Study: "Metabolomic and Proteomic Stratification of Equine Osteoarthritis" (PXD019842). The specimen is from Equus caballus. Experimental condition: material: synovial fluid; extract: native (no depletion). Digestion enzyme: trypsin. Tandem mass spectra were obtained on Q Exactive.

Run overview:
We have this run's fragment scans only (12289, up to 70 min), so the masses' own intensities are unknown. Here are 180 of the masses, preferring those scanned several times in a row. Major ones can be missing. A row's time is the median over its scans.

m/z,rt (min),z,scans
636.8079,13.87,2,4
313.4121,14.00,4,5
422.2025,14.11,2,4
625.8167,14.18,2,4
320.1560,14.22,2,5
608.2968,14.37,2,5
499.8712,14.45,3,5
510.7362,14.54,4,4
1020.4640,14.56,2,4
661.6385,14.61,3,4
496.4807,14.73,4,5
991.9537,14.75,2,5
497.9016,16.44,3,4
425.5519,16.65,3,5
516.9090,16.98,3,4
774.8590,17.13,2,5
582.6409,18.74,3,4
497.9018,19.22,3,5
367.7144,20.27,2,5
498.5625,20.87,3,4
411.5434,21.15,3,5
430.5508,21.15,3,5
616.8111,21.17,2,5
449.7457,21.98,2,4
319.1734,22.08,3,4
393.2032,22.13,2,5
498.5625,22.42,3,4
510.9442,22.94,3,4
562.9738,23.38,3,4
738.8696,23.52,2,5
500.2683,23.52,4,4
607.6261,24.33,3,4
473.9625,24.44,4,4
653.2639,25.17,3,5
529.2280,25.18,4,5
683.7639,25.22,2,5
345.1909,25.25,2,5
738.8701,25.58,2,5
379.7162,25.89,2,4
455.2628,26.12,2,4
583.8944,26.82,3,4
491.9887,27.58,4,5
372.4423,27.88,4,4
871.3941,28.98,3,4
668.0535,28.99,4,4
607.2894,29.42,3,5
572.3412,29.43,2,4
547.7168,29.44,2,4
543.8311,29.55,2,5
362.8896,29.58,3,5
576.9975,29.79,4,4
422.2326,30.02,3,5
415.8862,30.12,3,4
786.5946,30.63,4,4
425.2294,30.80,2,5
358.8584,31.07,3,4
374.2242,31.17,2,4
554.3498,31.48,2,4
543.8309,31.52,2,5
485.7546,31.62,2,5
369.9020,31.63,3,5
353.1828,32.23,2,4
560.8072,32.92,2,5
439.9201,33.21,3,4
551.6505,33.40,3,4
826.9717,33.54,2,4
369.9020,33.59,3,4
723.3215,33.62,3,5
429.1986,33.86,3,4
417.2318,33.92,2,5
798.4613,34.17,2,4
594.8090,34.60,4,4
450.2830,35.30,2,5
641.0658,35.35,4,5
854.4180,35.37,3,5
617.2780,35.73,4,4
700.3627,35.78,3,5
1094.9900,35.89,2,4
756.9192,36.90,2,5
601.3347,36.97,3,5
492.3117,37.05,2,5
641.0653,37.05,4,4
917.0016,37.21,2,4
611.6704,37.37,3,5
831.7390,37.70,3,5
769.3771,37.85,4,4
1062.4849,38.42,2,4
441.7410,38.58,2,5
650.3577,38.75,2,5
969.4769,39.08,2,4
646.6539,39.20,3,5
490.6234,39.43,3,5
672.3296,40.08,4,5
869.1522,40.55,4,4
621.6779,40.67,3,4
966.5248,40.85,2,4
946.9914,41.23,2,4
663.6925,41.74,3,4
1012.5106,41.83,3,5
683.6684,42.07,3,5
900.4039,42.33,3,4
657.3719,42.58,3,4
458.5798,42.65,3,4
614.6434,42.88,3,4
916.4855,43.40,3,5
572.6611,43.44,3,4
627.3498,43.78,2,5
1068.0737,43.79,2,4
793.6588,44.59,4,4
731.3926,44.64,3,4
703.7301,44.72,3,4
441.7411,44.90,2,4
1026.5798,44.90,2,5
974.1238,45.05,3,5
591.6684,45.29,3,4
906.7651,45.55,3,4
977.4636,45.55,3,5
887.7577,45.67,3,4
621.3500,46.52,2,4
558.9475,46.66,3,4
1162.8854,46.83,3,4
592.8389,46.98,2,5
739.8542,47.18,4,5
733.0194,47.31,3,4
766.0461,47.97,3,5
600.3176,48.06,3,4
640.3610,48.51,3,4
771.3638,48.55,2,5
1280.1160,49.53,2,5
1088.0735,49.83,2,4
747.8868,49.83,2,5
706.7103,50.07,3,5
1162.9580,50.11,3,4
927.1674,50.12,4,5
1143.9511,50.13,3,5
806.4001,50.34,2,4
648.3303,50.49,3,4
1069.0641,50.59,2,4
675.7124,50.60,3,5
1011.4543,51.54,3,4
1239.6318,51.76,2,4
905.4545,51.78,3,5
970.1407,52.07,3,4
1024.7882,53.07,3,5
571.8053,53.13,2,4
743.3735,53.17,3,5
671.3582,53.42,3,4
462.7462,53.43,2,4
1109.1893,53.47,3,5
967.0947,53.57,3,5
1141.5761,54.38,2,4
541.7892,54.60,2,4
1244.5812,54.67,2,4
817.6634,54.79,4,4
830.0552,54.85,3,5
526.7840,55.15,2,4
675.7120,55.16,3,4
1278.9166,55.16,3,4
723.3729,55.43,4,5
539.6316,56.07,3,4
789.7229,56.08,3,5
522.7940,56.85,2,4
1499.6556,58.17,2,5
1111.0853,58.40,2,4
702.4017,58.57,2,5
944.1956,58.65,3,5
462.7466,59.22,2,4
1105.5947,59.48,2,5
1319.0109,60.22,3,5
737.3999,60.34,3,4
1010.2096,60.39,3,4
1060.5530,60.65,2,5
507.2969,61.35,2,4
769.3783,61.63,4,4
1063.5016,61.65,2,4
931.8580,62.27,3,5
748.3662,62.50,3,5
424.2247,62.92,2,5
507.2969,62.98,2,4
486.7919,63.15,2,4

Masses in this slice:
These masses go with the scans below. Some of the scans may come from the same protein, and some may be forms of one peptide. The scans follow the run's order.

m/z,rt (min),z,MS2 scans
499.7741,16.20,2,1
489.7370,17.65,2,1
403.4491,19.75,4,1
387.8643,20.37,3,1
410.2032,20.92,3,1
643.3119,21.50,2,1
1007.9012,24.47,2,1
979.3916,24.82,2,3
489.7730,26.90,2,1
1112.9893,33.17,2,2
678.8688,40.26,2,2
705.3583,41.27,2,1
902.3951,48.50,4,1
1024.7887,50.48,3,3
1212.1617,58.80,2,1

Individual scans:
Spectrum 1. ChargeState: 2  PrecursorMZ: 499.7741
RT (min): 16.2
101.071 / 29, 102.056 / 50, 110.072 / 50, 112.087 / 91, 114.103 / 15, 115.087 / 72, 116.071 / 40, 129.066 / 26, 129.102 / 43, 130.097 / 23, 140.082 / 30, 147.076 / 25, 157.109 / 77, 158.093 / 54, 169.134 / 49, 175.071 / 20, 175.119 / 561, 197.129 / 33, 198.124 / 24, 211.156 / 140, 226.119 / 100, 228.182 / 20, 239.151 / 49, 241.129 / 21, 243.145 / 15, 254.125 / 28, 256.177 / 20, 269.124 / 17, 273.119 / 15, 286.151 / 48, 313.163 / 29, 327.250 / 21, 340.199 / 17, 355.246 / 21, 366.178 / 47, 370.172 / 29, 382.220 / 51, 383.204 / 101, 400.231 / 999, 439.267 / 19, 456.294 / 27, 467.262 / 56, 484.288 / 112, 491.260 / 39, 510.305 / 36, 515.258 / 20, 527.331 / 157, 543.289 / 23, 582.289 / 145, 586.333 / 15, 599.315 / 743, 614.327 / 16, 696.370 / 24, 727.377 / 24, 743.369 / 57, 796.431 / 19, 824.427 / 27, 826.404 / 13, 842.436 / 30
Assigned peaks:
175.119	y1 +R
400.231	y3 +PQ
515.258	y4 +D
743.369	y6 +VE
842.436	y7 +V
256.177	b2 +RV
355.246	b3 +V
484.288	b4 +E
599.315	b5 +D
696.370	b6 +P
824.427	b7 +Q
157.109	y1-H2O
158.093	y1-NH3
286.151	y2-NH3
382.220	y3-H2O
383.204	y3-NH3
239.151	b2-NH3
467.262	b4-NH3
582.289	b5-NH3
228.182	a2
327.250	a3
456.294	a4
796.431	a7
491.260	prec-NH3²⁺
198.124	internal PQ-CO
226.119	internal PQ
101.071	immonium Q
102.056	immonium E
112.087	immonium R-NH3
Candidate sequences:
1. RVVEDPQR 99%
From: Transferrin (TF, F6PKE1)

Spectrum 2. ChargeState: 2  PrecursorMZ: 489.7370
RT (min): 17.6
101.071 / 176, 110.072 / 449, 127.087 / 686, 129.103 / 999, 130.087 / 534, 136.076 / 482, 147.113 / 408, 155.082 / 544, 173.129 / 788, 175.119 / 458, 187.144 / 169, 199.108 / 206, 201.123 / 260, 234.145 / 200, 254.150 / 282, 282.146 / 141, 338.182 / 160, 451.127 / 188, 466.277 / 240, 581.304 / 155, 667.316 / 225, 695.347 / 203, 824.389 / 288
Assigned peaks:
175.119	y1 +R
338.182	y2 +Y
466.277	y3 +K
581.304	y4 +D
695.347	y5 +N
824.389	y6 +E
155.082	b2 +GP
127.087	a2
136.076	immonium Y
Candidate sequences:
1. GPENDKYR 99%
From: Fibrinogen gamma chain (FGG, F6W2Y1)

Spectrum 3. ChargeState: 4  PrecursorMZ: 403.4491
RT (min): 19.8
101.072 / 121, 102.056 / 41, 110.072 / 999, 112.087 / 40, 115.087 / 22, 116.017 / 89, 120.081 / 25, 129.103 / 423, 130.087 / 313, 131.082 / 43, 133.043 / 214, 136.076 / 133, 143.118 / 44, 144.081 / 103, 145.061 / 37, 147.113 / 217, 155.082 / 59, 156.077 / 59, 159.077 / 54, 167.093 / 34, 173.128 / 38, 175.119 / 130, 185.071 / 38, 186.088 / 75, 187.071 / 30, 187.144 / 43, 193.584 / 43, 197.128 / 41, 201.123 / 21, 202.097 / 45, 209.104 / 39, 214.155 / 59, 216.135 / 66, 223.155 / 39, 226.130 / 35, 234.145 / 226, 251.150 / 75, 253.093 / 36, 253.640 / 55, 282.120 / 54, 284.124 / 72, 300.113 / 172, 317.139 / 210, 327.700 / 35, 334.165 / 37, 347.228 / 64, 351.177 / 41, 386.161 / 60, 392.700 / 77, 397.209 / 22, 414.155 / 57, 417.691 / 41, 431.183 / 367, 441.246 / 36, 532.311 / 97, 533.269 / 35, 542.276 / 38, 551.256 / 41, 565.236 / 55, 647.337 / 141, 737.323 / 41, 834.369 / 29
Assigned peaks:
147.113	y1 +K
234.145	y2 +S
347.228	y3 +I
532.311	y5 +GQ
647.337	y6 +N(+0.98)
392.700	y7²⁺ +H
542.276	y10²⁺ +GEL
317.139	b2 +C(+57.02)R
431.183	b3 +N
129.103	y1-H2O
130.087	y1-NH3
216.135	y2-H2O
533.269	y10-H2O²⁺
300.113	b2-NH3
414.155	b3-NH3
284.124	b5-H2O²⁺
133.043	a1
155.082	internal PG
159.077	internal GE-CO
173.128	internal IS-CO
186.088	internal GQ
187.071	internal GE
201.123	internal IS
223.155	internal LH-CO
251.150	internal LH
253.093	internal HN(+0.98)
397.209	internal PGEL
101.072	immonium Q
102.056	immonium E
110.072	immonium H
112.087	immonium R-NH3
Candidate sequences:
1. C(+57.02)RNPGELHN(+0.98)GQISK 98%
From: Complement component 4 binding protein alpha (C4BPA, A0A3Q2HVB6)

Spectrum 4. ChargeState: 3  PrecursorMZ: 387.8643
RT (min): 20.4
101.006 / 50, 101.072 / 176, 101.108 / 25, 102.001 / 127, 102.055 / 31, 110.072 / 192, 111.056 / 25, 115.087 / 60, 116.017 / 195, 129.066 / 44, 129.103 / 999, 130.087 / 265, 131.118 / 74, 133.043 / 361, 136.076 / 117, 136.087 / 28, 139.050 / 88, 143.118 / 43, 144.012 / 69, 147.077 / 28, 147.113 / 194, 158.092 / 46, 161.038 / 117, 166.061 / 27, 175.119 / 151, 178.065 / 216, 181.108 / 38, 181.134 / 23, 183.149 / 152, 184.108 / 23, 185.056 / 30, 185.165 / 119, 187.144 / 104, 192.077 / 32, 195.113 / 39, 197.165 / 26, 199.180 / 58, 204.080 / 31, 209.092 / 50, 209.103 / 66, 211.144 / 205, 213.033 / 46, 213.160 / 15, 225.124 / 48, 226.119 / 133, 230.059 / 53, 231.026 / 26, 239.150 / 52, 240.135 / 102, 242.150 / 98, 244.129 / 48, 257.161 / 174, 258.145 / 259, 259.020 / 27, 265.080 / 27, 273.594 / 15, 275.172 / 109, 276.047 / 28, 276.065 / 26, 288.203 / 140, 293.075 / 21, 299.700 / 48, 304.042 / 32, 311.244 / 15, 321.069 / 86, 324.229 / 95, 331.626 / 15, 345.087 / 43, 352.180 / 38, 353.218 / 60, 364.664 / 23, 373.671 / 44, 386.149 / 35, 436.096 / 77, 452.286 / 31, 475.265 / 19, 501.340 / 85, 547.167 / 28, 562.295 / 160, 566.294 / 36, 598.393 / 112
Assigned peaks:
147.113	y1 +K
275.172	y2 +Q
501.340	y4 +LL
598.393	y5 +P
299.700	y5²⁺
321.069	b2 +C(+57.02)C(+57.02)
436.096	b3 +D
129.103	y1-H2O
130.087	y1-NH3
257.161	y2-H2O
258.145	y2-NH3
547.167	b4-NH3
273.594	b4-H2O²⁺
133.043	a1
293.075	a2
324.229	internal PLL
452.286	internal PLLQ
101.072	immonium Q
101.108	immonium K
Candidate sequences:
1. C(+57.02)C(+57.02)DKPLLQK 99%
From: Albumin (ALB, P35747)

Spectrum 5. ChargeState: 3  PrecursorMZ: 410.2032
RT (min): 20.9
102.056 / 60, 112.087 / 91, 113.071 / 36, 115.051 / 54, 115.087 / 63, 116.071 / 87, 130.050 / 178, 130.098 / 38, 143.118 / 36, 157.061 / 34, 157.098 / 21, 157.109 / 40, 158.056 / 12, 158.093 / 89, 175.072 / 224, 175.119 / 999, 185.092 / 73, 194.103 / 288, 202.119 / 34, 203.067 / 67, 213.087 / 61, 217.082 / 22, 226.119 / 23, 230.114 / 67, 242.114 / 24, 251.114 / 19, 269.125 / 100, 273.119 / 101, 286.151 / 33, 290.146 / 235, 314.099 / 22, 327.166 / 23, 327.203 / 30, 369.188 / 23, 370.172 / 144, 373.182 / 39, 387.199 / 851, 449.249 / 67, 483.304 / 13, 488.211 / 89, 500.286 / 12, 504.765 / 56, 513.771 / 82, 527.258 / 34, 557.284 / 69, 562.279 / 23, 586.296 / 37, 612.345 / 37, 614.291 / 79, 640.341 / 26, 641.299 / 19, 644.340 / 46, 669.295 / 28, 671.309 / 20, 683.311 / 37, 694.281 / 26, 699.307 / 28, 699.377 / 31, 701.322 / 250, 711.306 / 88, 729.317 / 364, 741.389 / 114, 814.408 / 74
Assigned peaks:
175.119	y1 +R
290.146	y2 +D
387.199	y3 +P
194.103	y3²⁺
500.286	y4 +I
644.340	y6 +SG
741.389	y7 +P
449.249	y8²⁺ +R
513.771	y9²⁺ +E
557.284	y10²⁺ +S
203.067	b2 +DS
488.211	b4 +ER
729.317	b7 +PSG
157.109	y1-H2O
158.093	y1-NH3
273.119	y2-NH3
369.188	y3-H2O
370.172	y3-NH3
504.765	y9-H2O²⁺
314.099	b3-H2O
711.306	b7-H2O
175.072	a2
701.322	a7
157.098	internal PS-CO
185.092	internal PS
213.087	internal PD
217.082	internal SE
242.114	internal PSG
286.151	internal ER
373.182	internal SER
102.056	immonium E
112.087	immonium R-NH3
Candidate sequences:
1. DSERPSGIPDR 99%
From: Immmunoglobulin lambda light chain variable region (IGL, A0A0A1E417)

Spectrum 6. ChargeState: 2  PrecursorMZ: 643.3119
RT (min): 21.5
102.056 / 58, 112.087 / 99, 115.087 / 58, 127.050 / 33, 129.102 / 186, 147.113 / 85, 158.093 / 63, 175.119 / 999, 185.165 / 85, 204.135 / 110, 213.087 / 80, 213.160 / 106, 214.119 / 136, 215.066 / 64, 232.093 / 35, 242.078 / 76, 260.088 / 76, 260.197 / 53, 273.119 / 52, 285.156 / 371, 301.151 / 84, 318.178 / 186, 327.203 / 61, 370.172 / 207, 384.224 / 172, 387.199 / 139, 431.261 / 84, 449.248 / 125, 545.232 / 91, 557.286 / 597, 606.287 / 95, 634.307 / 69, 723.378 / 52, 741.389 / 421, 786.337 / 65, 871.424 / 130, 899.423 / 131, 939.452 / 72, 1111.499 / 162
Against scan 5, this peptide measures about 57.02 Da heavier. Shared peaks include scan 5's y1, y3, y7, y8²⁺ and y10²⁺. Shifted by that mass: scan 5's b2 to 260.088, b4 to 545.232, b7 to 786.337.
Assigned peaks:
175.119	y1 +R
387.199	y3 +PD
741.389	y7
449.248	y8²⁺ +R
557.286	y10²⁺ +SE
260.088	b2 +(+57.02)-DS
545.232	b4 +ER
786.337	b7 +PSG
899.423	b8 +I
1111.499	b10 +PD
158.093	y1-NH3
273.119	y2-NH3
370.172	y3-NH3
723.378	y7-H2O
242.078	b2-H2O
232.093	a2
871.424	a8
634.307	prec-H2O²⁺
213.087	internal PD
102.056	immonium E
112.087	immonium R-NH3
Candidate sequences:
1. (+57.02)-DSERPSGIPDR 80%
2. D(+57.02)SERPSGIPDR 10%
The fragments leave the site open.
From: Immmunoglobulin lambda light chain variable region (IGL, A0A0A1E417)

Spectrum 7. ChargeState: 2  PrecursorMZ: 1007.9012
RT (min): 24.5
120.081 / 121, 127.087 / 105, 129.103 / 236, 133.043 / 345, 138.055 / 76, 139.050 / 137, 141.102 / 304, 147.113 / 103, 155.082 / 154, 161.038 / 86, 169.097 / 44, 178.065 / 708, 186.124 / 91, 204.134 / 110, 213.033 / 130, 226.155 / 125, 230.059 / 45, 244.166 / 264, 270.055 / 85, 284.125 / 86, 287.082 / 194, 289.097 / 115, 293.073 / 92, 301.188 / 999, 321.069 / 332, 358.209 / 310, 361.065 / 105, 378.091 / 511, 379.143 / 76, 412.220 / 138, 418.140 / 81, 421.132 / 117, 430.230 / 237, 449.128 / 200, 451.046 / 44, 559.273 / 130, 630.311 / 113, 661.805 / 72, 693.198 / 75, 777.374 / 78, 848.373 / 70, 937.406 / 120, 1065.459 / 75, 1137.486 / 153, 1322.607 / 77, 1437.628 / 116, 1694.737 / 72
Assigned peaks:
147.113	y1 +K
244.166	y2 +P
301.188	y3 +G
430.230	y4 +E
559.273	y5 +E
630.311	y6 +A
777.374	y7 +F
937.406	y8 +C(+57.02)
1137.486	y10 +EA
1322.607	y11 +K(+57.02)
661.805	y11²⁺
1437.628	y12 +D
1694.737	y15 +GAE
321.069	b2 +C(+57.02)C(+57.02)
378.091	b3 +G
449.128	b4 +A
693.198	b6 +ED
129.103	y1-H2O
226.155	y2-H2O
412.220	y4-H2O
133.043	a1
293.073	a2
421.132	a4
127.087	internal GP-CO
155.082	internal GP
284.125	internal EGP
289.097	internal C(+57.02)GA
379.143	internal AC(+57.02)F
418.140	internal C(+57.02)GAE
120.081	immonium F
Candidate sequences:
1. C(+57.02)C(+57.02)GAEDK(+57.02)EAC(+57.02)FAEEGPK 70%
From: a variant or close relative of Albumin (ALB, P35747), if the peptide is right

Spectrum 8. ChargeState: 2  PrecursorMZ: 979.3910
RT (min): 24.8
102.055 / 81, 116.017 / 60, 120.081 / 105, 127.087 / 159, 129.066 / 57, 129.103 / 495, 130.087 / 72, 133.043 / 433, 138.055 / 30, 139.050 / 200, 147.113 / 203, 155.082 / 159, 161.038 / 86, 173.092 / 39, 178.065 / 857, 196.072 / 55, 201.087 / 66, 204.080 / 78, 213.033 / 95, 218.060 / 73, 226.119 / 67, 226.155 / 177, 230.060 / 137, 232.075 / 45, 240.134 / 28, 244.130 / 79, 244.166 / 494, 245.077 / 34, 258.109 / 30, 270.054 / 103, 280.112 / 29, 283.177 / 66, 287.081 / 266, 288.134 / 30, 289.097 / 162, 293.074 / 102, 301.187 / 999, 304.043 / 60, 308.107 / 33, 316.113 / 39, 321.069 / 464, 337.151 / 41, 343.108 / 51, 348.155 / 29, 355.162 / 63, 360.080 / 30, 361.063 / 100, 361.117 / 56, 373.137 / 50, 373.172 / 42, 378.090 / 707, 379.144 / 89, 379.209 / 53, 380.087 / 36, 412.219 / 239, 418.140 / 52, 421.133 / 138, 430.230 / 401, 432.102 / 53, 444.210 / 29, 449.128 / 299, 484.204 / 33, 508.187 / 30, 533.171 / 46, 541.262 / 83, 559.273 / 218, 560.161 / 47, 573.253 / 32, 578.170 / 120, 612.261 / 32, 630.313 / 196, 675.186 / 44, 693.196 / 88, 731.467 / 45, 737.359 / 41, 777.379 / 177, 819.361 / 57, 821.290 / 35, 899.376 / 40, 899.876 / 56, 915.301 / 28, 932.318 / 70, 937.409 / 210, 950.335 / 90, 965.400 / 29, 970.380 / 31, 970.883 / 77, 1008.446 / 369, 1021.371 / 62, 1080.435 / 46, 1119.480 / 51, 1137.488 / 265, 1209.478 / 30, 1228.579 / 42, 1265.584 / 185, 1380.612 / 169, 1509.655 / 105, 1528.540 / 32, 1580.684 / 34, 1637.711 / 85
Assigned peaks:
147.113	y1 +K
244.166	y2 +P
301.187	y3 +G
430.230	y4 +E
559.273	y5 +E
630.313	y6 +A
777.379	y7 +F
937.409	y8 +C(+57.02)
1008.446	y9 +A
1137.488	y10 +E
1265.584	y11 +K
1380.612	y12 +D
1509.655	y13 +E
1580.684	y14 +A
1637.711	y15 +G
819.361	y15²⁺
899.376	y16²⁺ +C(+57.02)
321.069	b2 +C(+57.02)C(+57.02)
378.090	b3 +G
449.128	b4 +A
578.170	b5 +E
693.196	b6 +D
821.290	b7 +K
950.335	b8 +E
1021.371	b9 +A
1528.540	b13
129.103	y1-H2O
130.087	y1-NH3
226.155	y2-H2O
283.177	y3-H2O
412.219	y4-H2O
541.262	y5-H2O
1119.480	y10-H2O
360.080	b3-H2O
560.161	b5-H2O
675.186	b6-H2O
932.318	b8-H2O
133.043	a1
293.074	a2
421.133	a4
970.380	prec-H2O²⁺
970.883	prec-NH3²⁺
127.087	internal GP-CO
129.066	internal GA
155.082	internal GP
173.092	internal AE-CO
201.087	internal AE
204.080	internal AC(+57.02)-CO
218.060	internal C(+57.02)G
232.075	internal AC(+57.02)
244.130	internal DK
245.077	internal ED
258.109	internal GAE
280.112	internal C(+57.02)F-CO
289.097	internal C(+57.02)GA
308.107	internal C(+57.02)F
316.113	internal AED
343.108	internal EAC(+57.02)-H2O
348.155	internal FAE
355.162	internal EDK-H2O
361.117	internal EAC(+57.02)
373.137	internal GAED
373.172	internal EDK
379.144	internal AC(+57.02)F
418.140	internal C(+57.02)GAE
444.210	internal AEDK
508.187	internal EAC(+57.02)F
102.055	immonium E
120.081	immonium F
899.876	y16²⁺ iso1
Candidate sequences:
1. C(+57.02)C(+57.02)GAEDKEAC(+57.02)FAEEGPK 99%
From: a variant or close relative of Albumin (ALB, P35747)

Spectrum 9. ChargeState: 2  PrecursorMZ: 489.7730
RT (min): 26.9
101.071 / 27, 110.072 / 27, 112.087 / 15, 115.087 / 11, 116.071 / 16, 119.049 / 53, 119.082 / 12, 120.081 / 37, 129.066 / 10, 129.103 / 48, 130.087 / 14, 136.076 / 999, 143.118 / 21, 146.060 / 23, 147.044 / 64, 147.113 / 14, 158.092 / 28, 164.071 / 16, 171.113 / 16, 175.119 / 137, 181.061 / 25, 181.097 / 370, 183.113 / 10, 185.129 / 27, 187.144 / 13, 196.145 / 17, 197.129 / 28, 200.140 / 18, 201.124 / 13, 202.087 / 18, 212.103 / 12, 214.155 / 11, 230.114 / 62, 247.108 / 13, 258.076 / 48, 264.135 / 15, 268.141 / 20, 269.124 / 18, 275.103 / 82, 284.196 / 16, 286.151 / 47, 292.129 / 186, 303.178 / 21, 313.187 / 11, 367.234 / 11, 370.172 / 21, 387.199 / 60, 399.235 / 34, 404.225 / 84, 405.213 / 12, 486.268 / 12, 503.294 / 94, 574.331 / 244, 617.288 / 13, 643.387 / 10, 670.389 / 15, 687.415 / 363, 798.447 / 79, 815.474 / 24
Assigned peaks:
175.119	y1 +R
303.178	y2 +Q
404.225	y3 +T
503.294	y4 +V
574.331	y5 +A
687.415	y6 +L
815.474	y7 +Q
292.129	b2 +YQ
405.213	b3 +L
158.092	y1-NH3
286.151	y2-NH3
486.268	y4-NH3
670.389	y6-NH3
798.447	y7-NH3
399.235	y7-H2O²⁺
275.103	b2-NH3
387.199	b3-H2O
264.135	a2
143.118	internal AV-CO
171.113	internal AV
183.113	internal VT-H2O
185.129	internal LA
201.124	internal VT
212.103	internal TQ-H2O
230.114	internal TQ
284.196	internal LAV
313.187	internal QLA
101.071	immonium Q
112.087	immonium R-NH3
136.076	immonium Y
Candidate sequences:
1. YQLAVTQR 99%
From: Amine oxidase (G6PC1, F7DLT3)

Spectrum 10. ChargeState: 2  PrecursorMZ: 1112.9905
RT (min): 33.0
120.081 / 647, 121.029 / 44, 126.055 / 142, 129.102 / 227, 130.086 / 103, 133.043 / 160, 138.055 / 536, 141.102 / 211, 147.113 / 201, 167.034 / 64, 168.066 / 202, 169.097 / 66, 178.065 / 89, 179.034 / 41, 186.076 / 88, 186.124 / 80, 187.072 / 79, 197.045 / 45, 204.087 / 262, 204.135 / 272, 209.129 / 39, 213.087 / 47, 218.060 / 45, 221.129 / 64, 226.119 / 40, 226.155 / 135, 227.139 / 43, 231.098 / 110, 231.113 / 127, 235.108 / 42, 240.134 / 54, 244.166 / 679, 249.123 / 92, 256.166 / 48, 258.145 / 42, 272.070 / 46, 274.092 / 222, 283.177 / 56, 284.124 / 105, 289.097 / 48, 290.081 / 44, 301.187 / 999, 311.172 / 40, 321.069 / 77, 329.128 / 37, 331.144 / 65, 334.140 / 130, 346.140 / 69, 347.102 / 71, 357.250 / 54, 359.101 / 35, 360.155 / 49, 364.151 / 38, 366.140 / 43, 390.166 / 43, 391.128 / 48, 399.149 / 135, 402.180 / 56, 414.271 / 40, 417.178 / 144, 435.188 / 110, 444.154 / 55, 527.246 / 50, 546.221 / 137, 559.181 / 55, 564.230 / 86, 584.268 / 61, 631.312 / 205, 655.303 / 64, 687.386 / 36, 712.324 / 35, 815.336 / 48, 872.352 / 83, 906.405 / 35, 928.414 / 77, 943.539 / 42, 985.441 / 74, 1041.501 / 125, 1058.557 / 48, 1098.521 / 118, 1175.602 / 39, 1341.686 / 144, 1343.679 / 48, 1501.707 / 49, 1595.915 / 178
Assigned peaks:
147.113	y1 +K
244.166	y2 +P
357.250	y3 +I
687.386	y6 +GC(+57.02)L
943.539	y8 +K(+57.02)A
1058.557	y9 +D
1341.686	y12 +PAD
1501.707	y13 +C(+57.02)
187.072	b2 +AD
334.140	b3 +F
435.188	b4 +T
564.230	b5 +E
129.102	y1-H2O
130.086	y1-NH3
226.155	y2-H2O
227.139	y2-NH3
417.178	b4-H2O
546.221	b5-H2O
284.124	internal PAD
289.097	internal AGC(+57.02)
329.128	internal C(+57.02)PA
331.144	internal GC(+57.02)L
346.140	internal DFT-H2O
364.151	internal DFT
391.128	internal TEC(+57.02)
399.149	internal PADD
402.180	internal AGC(+57.02)L
444.154	internal C(+57.02)PAD
584.268	internal PADDK(+57.02)
655.303	internal PADDK(+57.02)A
120.081	immonium F
133.043	immonium C(cam)
Candidate sequences:
1. ADFTEC(+57.02)C(+57.02)PADDK(+57.02)AGC(+57.02)LIPK 70%
From: a variant or close relative of Albumin (ALB, P35747), if the peptide is right

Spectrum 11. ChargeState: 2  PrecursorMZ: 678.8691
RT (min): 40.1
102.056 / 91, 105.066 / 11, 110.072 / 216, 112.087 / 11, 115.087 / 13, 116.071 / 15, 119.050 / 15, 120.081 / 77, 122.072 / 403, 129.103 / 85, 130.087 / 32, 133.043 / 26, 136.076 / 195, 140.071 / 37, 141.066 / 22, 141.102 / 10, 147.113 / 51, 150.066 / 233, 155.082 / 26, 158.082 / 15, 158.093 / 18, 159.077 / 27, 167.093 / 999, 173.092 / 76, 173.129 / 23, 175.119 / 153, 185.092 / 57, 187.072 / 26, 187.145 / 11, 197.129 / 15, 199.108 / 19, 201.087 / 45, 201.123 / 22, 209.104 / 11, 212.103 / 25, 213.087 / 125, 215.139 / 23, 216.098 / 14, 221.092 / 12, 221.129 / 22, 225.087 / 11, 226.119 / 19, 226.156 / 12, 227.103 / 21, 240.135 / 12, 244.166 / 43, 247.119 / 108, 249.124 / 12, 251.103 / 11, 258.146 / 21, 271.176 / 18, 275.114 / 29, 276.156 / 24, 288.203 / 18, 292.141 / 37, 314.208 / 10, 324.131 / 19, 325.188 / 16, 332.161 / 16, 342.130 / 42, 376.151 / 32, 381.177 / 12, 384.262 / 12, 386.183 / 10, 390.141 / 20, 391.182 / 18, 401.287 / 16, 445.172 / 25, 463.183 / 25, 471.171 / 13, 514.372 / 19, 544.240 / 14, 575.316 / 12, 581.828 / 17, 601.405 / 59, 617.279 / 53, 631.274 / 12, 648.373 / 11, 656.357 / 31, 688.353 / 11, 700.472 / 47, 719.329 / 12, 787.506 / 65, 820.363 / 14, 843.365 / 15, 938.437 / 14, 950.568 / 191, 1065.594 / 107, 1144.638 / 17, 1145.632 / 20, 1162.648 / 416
Assigned peaks:
175.119	y1 +R
288.203	y2 +L
401.287	y3 +L
514.372	y4 +L
601.405	y5 +S
700.472	y6 +V
787.506	y7 +S
950.568	y8 +Y
1065.594	y9 +D
1162.648	y10 +P
581.828	y10²⁺
292.141	b2 +(+57.02)-HP
843.365	b7
158.093	y1-NH3
271.176	y2-NH3
384.262	y3-NH3
1144.638	y10-H2O
1145.632	y10-NH3
938.437	b8-H2O
167.093	a1
173.129	internal SL-CO
185.092	internal PD-CO
201.123	internal SL
213.087	internal PD
251.103	internal YS
314.208	internal SLL
376.151	internal PDY
463.183	internal PDYS
110.072	immonium H
112.087	immonium R-NH3
136.076	immonium Y
Candidate sequences:
1. (+57.02)-HPDYSVSLLLR 75%
2. H(+57.02)PDYSVSLLLR 15%
The fragments leave the site open.
From: Albumin (ALB, P35747)

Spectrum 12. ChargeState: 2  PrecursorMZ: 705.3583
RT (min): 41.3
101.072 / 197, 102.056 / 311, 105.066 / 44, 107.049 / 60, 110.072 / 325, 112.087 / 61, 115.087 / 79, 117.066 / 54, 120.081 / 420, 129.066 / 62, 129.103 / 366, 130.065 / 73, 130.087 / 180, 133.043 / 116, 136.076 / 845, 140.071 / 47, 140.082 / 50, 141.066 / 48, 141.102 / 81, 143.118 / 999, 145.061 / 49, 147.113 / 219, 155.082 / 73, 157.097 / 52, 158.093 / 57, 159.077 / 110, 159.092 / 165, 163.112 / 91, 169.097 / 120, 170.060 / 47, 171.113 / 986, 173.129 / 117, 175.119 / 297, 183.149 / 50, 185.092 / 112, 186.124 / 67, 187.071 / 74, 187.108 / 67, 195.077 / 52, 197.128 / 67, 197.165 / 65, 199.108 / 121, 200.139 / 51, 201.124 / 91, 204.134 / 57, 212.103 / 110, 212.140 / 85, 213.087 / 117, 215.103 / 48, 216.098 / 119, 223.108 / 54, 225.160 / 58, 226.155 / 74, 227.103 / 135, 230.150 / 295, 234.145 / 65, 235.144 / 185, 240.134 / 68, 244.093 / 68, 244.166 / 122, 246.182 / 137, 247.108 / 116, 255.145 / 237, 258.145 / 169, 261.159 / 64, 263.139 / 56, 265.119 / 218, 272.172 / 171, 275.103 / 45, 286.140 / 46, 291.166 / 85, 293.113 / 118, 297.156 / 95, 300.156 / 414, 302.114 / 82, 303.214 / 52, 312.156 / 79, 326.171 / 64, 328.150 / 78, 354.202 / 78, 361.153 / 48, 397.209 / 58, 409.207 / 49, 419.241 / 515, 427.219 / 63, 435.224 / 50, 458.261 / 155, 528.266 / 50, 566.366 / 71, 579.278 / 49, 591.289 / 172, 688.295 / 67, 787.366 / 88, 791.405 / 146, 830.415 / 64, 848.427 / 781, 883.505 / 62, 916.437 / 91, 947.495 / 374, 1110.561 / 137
Assigned peaks: -
Candidate sequences: no peptide assigned

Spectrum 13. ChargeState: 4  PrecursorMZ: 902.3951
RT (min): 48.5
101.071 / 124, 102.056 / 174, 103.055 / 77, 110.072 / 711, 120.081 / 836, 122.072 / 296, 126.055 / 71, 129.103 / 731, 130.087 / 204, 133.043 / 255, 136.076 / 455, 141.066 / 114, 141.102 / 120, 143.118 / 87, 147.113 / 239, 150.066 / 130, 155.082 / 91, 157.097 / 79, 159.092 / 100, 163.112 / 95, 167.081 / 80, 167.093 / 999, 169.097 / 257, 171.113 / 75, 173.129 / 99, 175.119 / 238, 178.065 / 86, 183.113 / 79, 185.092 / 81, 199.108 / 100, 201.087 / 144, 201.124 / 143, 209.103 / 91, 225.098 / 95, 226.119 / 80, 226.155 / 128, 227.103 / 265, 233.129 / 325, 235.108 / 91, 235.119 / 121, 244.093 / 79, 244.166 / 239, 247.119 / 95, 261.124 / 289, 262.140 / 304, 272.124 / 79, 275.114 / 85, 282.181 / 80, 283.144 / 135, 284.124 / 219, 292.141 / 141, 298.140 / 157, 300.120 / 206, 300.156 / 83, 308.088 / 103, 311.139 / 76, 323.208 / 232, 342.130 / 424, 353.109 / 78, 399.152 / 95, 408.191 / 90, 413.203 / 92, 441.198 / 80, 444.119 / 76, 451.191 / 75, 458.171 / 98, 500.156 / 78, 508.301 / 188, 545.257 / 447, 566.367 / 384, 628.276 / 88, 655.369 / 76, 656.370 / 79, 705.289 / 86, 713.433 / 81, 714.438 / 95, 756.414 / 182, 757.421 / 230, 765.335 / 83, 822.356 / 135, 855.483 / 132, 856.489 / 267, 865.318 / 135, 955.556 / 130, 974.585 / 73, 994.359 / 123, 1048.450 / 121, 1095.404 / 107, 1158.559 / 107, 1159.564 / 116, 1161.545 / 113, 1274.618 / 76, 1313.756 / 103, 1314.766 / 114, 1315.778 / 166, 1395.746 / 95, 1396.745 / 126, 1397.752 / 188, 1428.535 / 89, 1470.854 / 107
Assigned peaks:
147.113	y1 +K
262.140	y2 +D
545.257	y5 +PAD
705.289	y6 +C(+57.02)
865.318	y7 +C(+57.02)
994.359	y8 +E
1095.404	y9 +T
1428.535	y12 +ADF
292.141	b2 +H(+57.02)P
765.335	b5 +YFY
822.356	b6 +G
1048.450	b8 +PE
1161.545	b9 +L
1274.618	b10 +L
129.103	y1-H2O
130.087	y1-NH3
167.093	a1
284.124	internal GPE
399.152	internal PADD
408.191	internal PYF
628.276	internal PYFYG
102.056	immonium E
110.072	immonium H
120.081	immonium F
133.043	immonium C(cam)
136.076	immonium Y
Candidate sequences:
1. H(+57.02)PYFYGPELLFHAEEYKADFTEC(+57.02)C(+57.02)PADDK 35%
From: Albumin (ALB, P35747), if the peptide is right

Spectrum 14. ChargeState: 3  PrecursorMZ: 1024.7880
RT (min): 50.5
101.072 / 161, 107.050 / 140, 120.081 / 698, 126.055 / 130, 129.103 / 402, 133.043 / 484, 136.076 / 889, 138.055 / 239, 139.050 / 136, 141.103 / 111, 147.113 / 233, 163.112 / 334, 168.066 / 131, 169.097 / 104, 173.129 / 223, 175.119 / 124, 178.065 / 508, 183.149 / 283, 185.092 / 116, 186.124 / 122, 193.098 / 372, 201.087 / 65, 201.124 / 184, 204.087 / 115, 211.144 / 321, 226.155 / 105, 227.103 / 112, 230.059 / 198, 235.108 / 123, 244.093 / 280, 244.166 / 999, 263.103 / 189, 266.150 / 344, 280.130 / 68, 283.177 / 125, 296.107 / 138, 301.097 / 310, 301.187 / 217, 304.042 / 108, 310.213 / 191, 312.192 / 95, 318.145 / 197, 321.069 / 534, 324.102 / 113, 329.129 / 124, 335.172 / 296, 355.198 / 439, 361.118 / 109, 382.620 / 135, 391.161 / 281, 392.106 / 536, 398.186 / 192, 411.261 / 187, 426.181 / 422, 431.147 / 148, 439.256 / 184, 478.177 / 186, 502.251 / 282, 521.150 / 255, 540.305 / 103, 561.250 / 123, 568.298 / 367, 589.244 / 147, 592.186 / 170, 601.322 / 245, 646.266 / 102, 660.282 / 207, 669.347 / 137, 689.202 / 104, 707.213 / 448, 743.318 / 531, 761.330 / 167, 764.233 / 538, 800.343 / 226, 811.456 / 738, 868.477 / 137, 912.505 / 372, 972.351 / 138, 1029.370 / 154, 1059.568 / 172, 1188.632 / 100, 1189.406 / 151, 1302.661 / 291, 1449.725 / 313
Assigned peaks:
147.113	y1 +K
244.166	y2 +P
502.251	y4 +EE
601.322	y5 +V
811.456	y7 +PL
912.505	y8 +T
1059.568	y9 +F
1302.661	y11 +DQ
1449.725	y12 +F
321.069	b2 +C(+57.02)C(+57.02)
392.106	b3 +A
521.150	b4 +E
592.186	b5 +A
764.233	b6 +D(+57.02)
1029.370	b9 +PPA
1189.406	b10 +C(+57.02)
129.103	y1-H2O
226.155	y2-H2O
355.198	y3-H2O
133.043	a1
141.103	internal PA-CO
169.097	internal PA
173.129	internal TV-CO
183.149	internal PL-CO
201.087	internal AE
201.124	internal TV
211.144	internal PL
227.103	internal EP
235.108	internal YA
244.093	internal AD(+57.02)
263.103	internal FD
266.150	internal PPA
296.107	internal C(+57.02)Y-CO
310.213	internal PLV
312.192	internal TPL
324.102	internal C(+57.02)Y
329.129	internal PAC(+57.02)
361.118	internal C(+57.02)AE
391.161	internal FDQ
411.261	internal TPLV
426.181	internal PPAC(+57.02)
439.256	internal PLVE
568.298	internal PLVEE
589.244	internal PPAC(+57.02)Y
660.282	internal PPAC(+57.02)YA
101.072	immonium Q
120.081	immonium F
136.076	immonium Y
Candidate sequences:
1. C(+57.02)C(+57.02)AEAD(+57.02)PPAC(+57.02)YATVFDQFTPLVEEPK 60%
From: a variant or close relative of Albumin (ALB, P35747), if the peptide is right

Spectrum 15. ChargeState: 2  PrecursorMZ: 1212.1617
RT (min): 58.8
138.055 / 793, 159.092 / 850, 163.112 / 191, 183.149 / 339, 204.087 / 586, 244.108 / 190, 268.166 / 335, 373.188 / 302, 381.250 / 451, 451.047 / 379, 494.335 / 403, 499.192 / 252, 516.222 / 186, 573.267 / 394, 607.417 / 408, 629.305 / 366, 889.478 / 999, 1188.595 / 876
Assigned peaks:
889.478	y8
1188.595	y11 +PSD
516.222	b5
629.305	b6 +I
499.192	b5-NH3
244.108	internal GW
268.166	internal PIG
373.188	internal PFQ
381.250	internal IPIG
494.335	internal PIGLL
573.267	internal PFQEA
607.417	internal PIGLLL
159.092	immonium W
Candidate sequences:
1. SAGWNIPIGLLLPSDPFQEAVAK 60%
From: Transferrin (TF, F6PKE1), if the peptide is right

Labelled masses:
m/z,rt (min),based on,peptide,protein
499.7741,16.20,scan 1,RVVEDPQR,Transferrin (F6PKE1)
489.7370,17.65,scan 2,GPENDKYR,FGG
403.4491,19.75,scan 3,C(+57.02)RNPGELHN(+0.98)GQISK,C4BPA
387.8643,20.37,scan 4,C(+57.02)C(+57.02)DKPLLQK,ALB
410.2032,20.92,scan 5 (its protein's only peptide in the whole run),DSERPSGIPDR,IGL (rests on one peptide)
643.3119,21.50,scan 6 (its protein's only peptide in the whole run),(+57.02)-DSERPSGIPDR (site uncertain),IGL (rests on one peptide)
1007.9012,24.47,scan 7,C(+57.02)C(+57.02)GAEDK(+57.02)EAC(+57.02)FAEEGPK (uncertain),"a variant or close relative of ALB, if the peptide is right"
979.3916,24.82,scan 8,C(+57.02)C(+57.02)GAEDKEAC(+57.02)FAEEGPK,a variant or close relative of ALB
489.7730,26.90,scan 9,YQLAVTQR,G6PC1
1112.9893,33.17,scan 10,ADFTEC(+57.02)C(+57.02)PADDK(+57.02)AGC(+57.02)LIPK (uncertain),"a variant or close relative of ALB, if the peptide is right"
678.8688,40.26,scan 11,(+57.02)-HPDYSVSLLLR (site uncertain),ALB
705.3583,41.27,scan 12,unassigned,-
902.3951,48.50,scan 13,H(+57.02)PYFYGPELLFHAEEYKADFTEC(+57.02)C(+57.02)PADDK (only a guess),"ALB, if the peptide is right"
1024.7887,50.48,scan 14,C(+57.02)C(+57.02)AEAD(+57.02)PPAC(+57.02)YATVFDQFTPLVEEPK (uncertain),"a variant or close relative of ALB, if the peptide is right"
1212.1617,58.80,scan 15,SAGWNIPIGLLLPSDPFQEAVAK (uncertain),"Transferrin (F6PKE1), if the peptide is right"

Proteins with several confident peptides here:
- Scans 4, 8 and 11: 3 peptides of Albumin (ALB, P35747) or of its close relatives. Scans 7, 10, 13 and 14 may belong here too.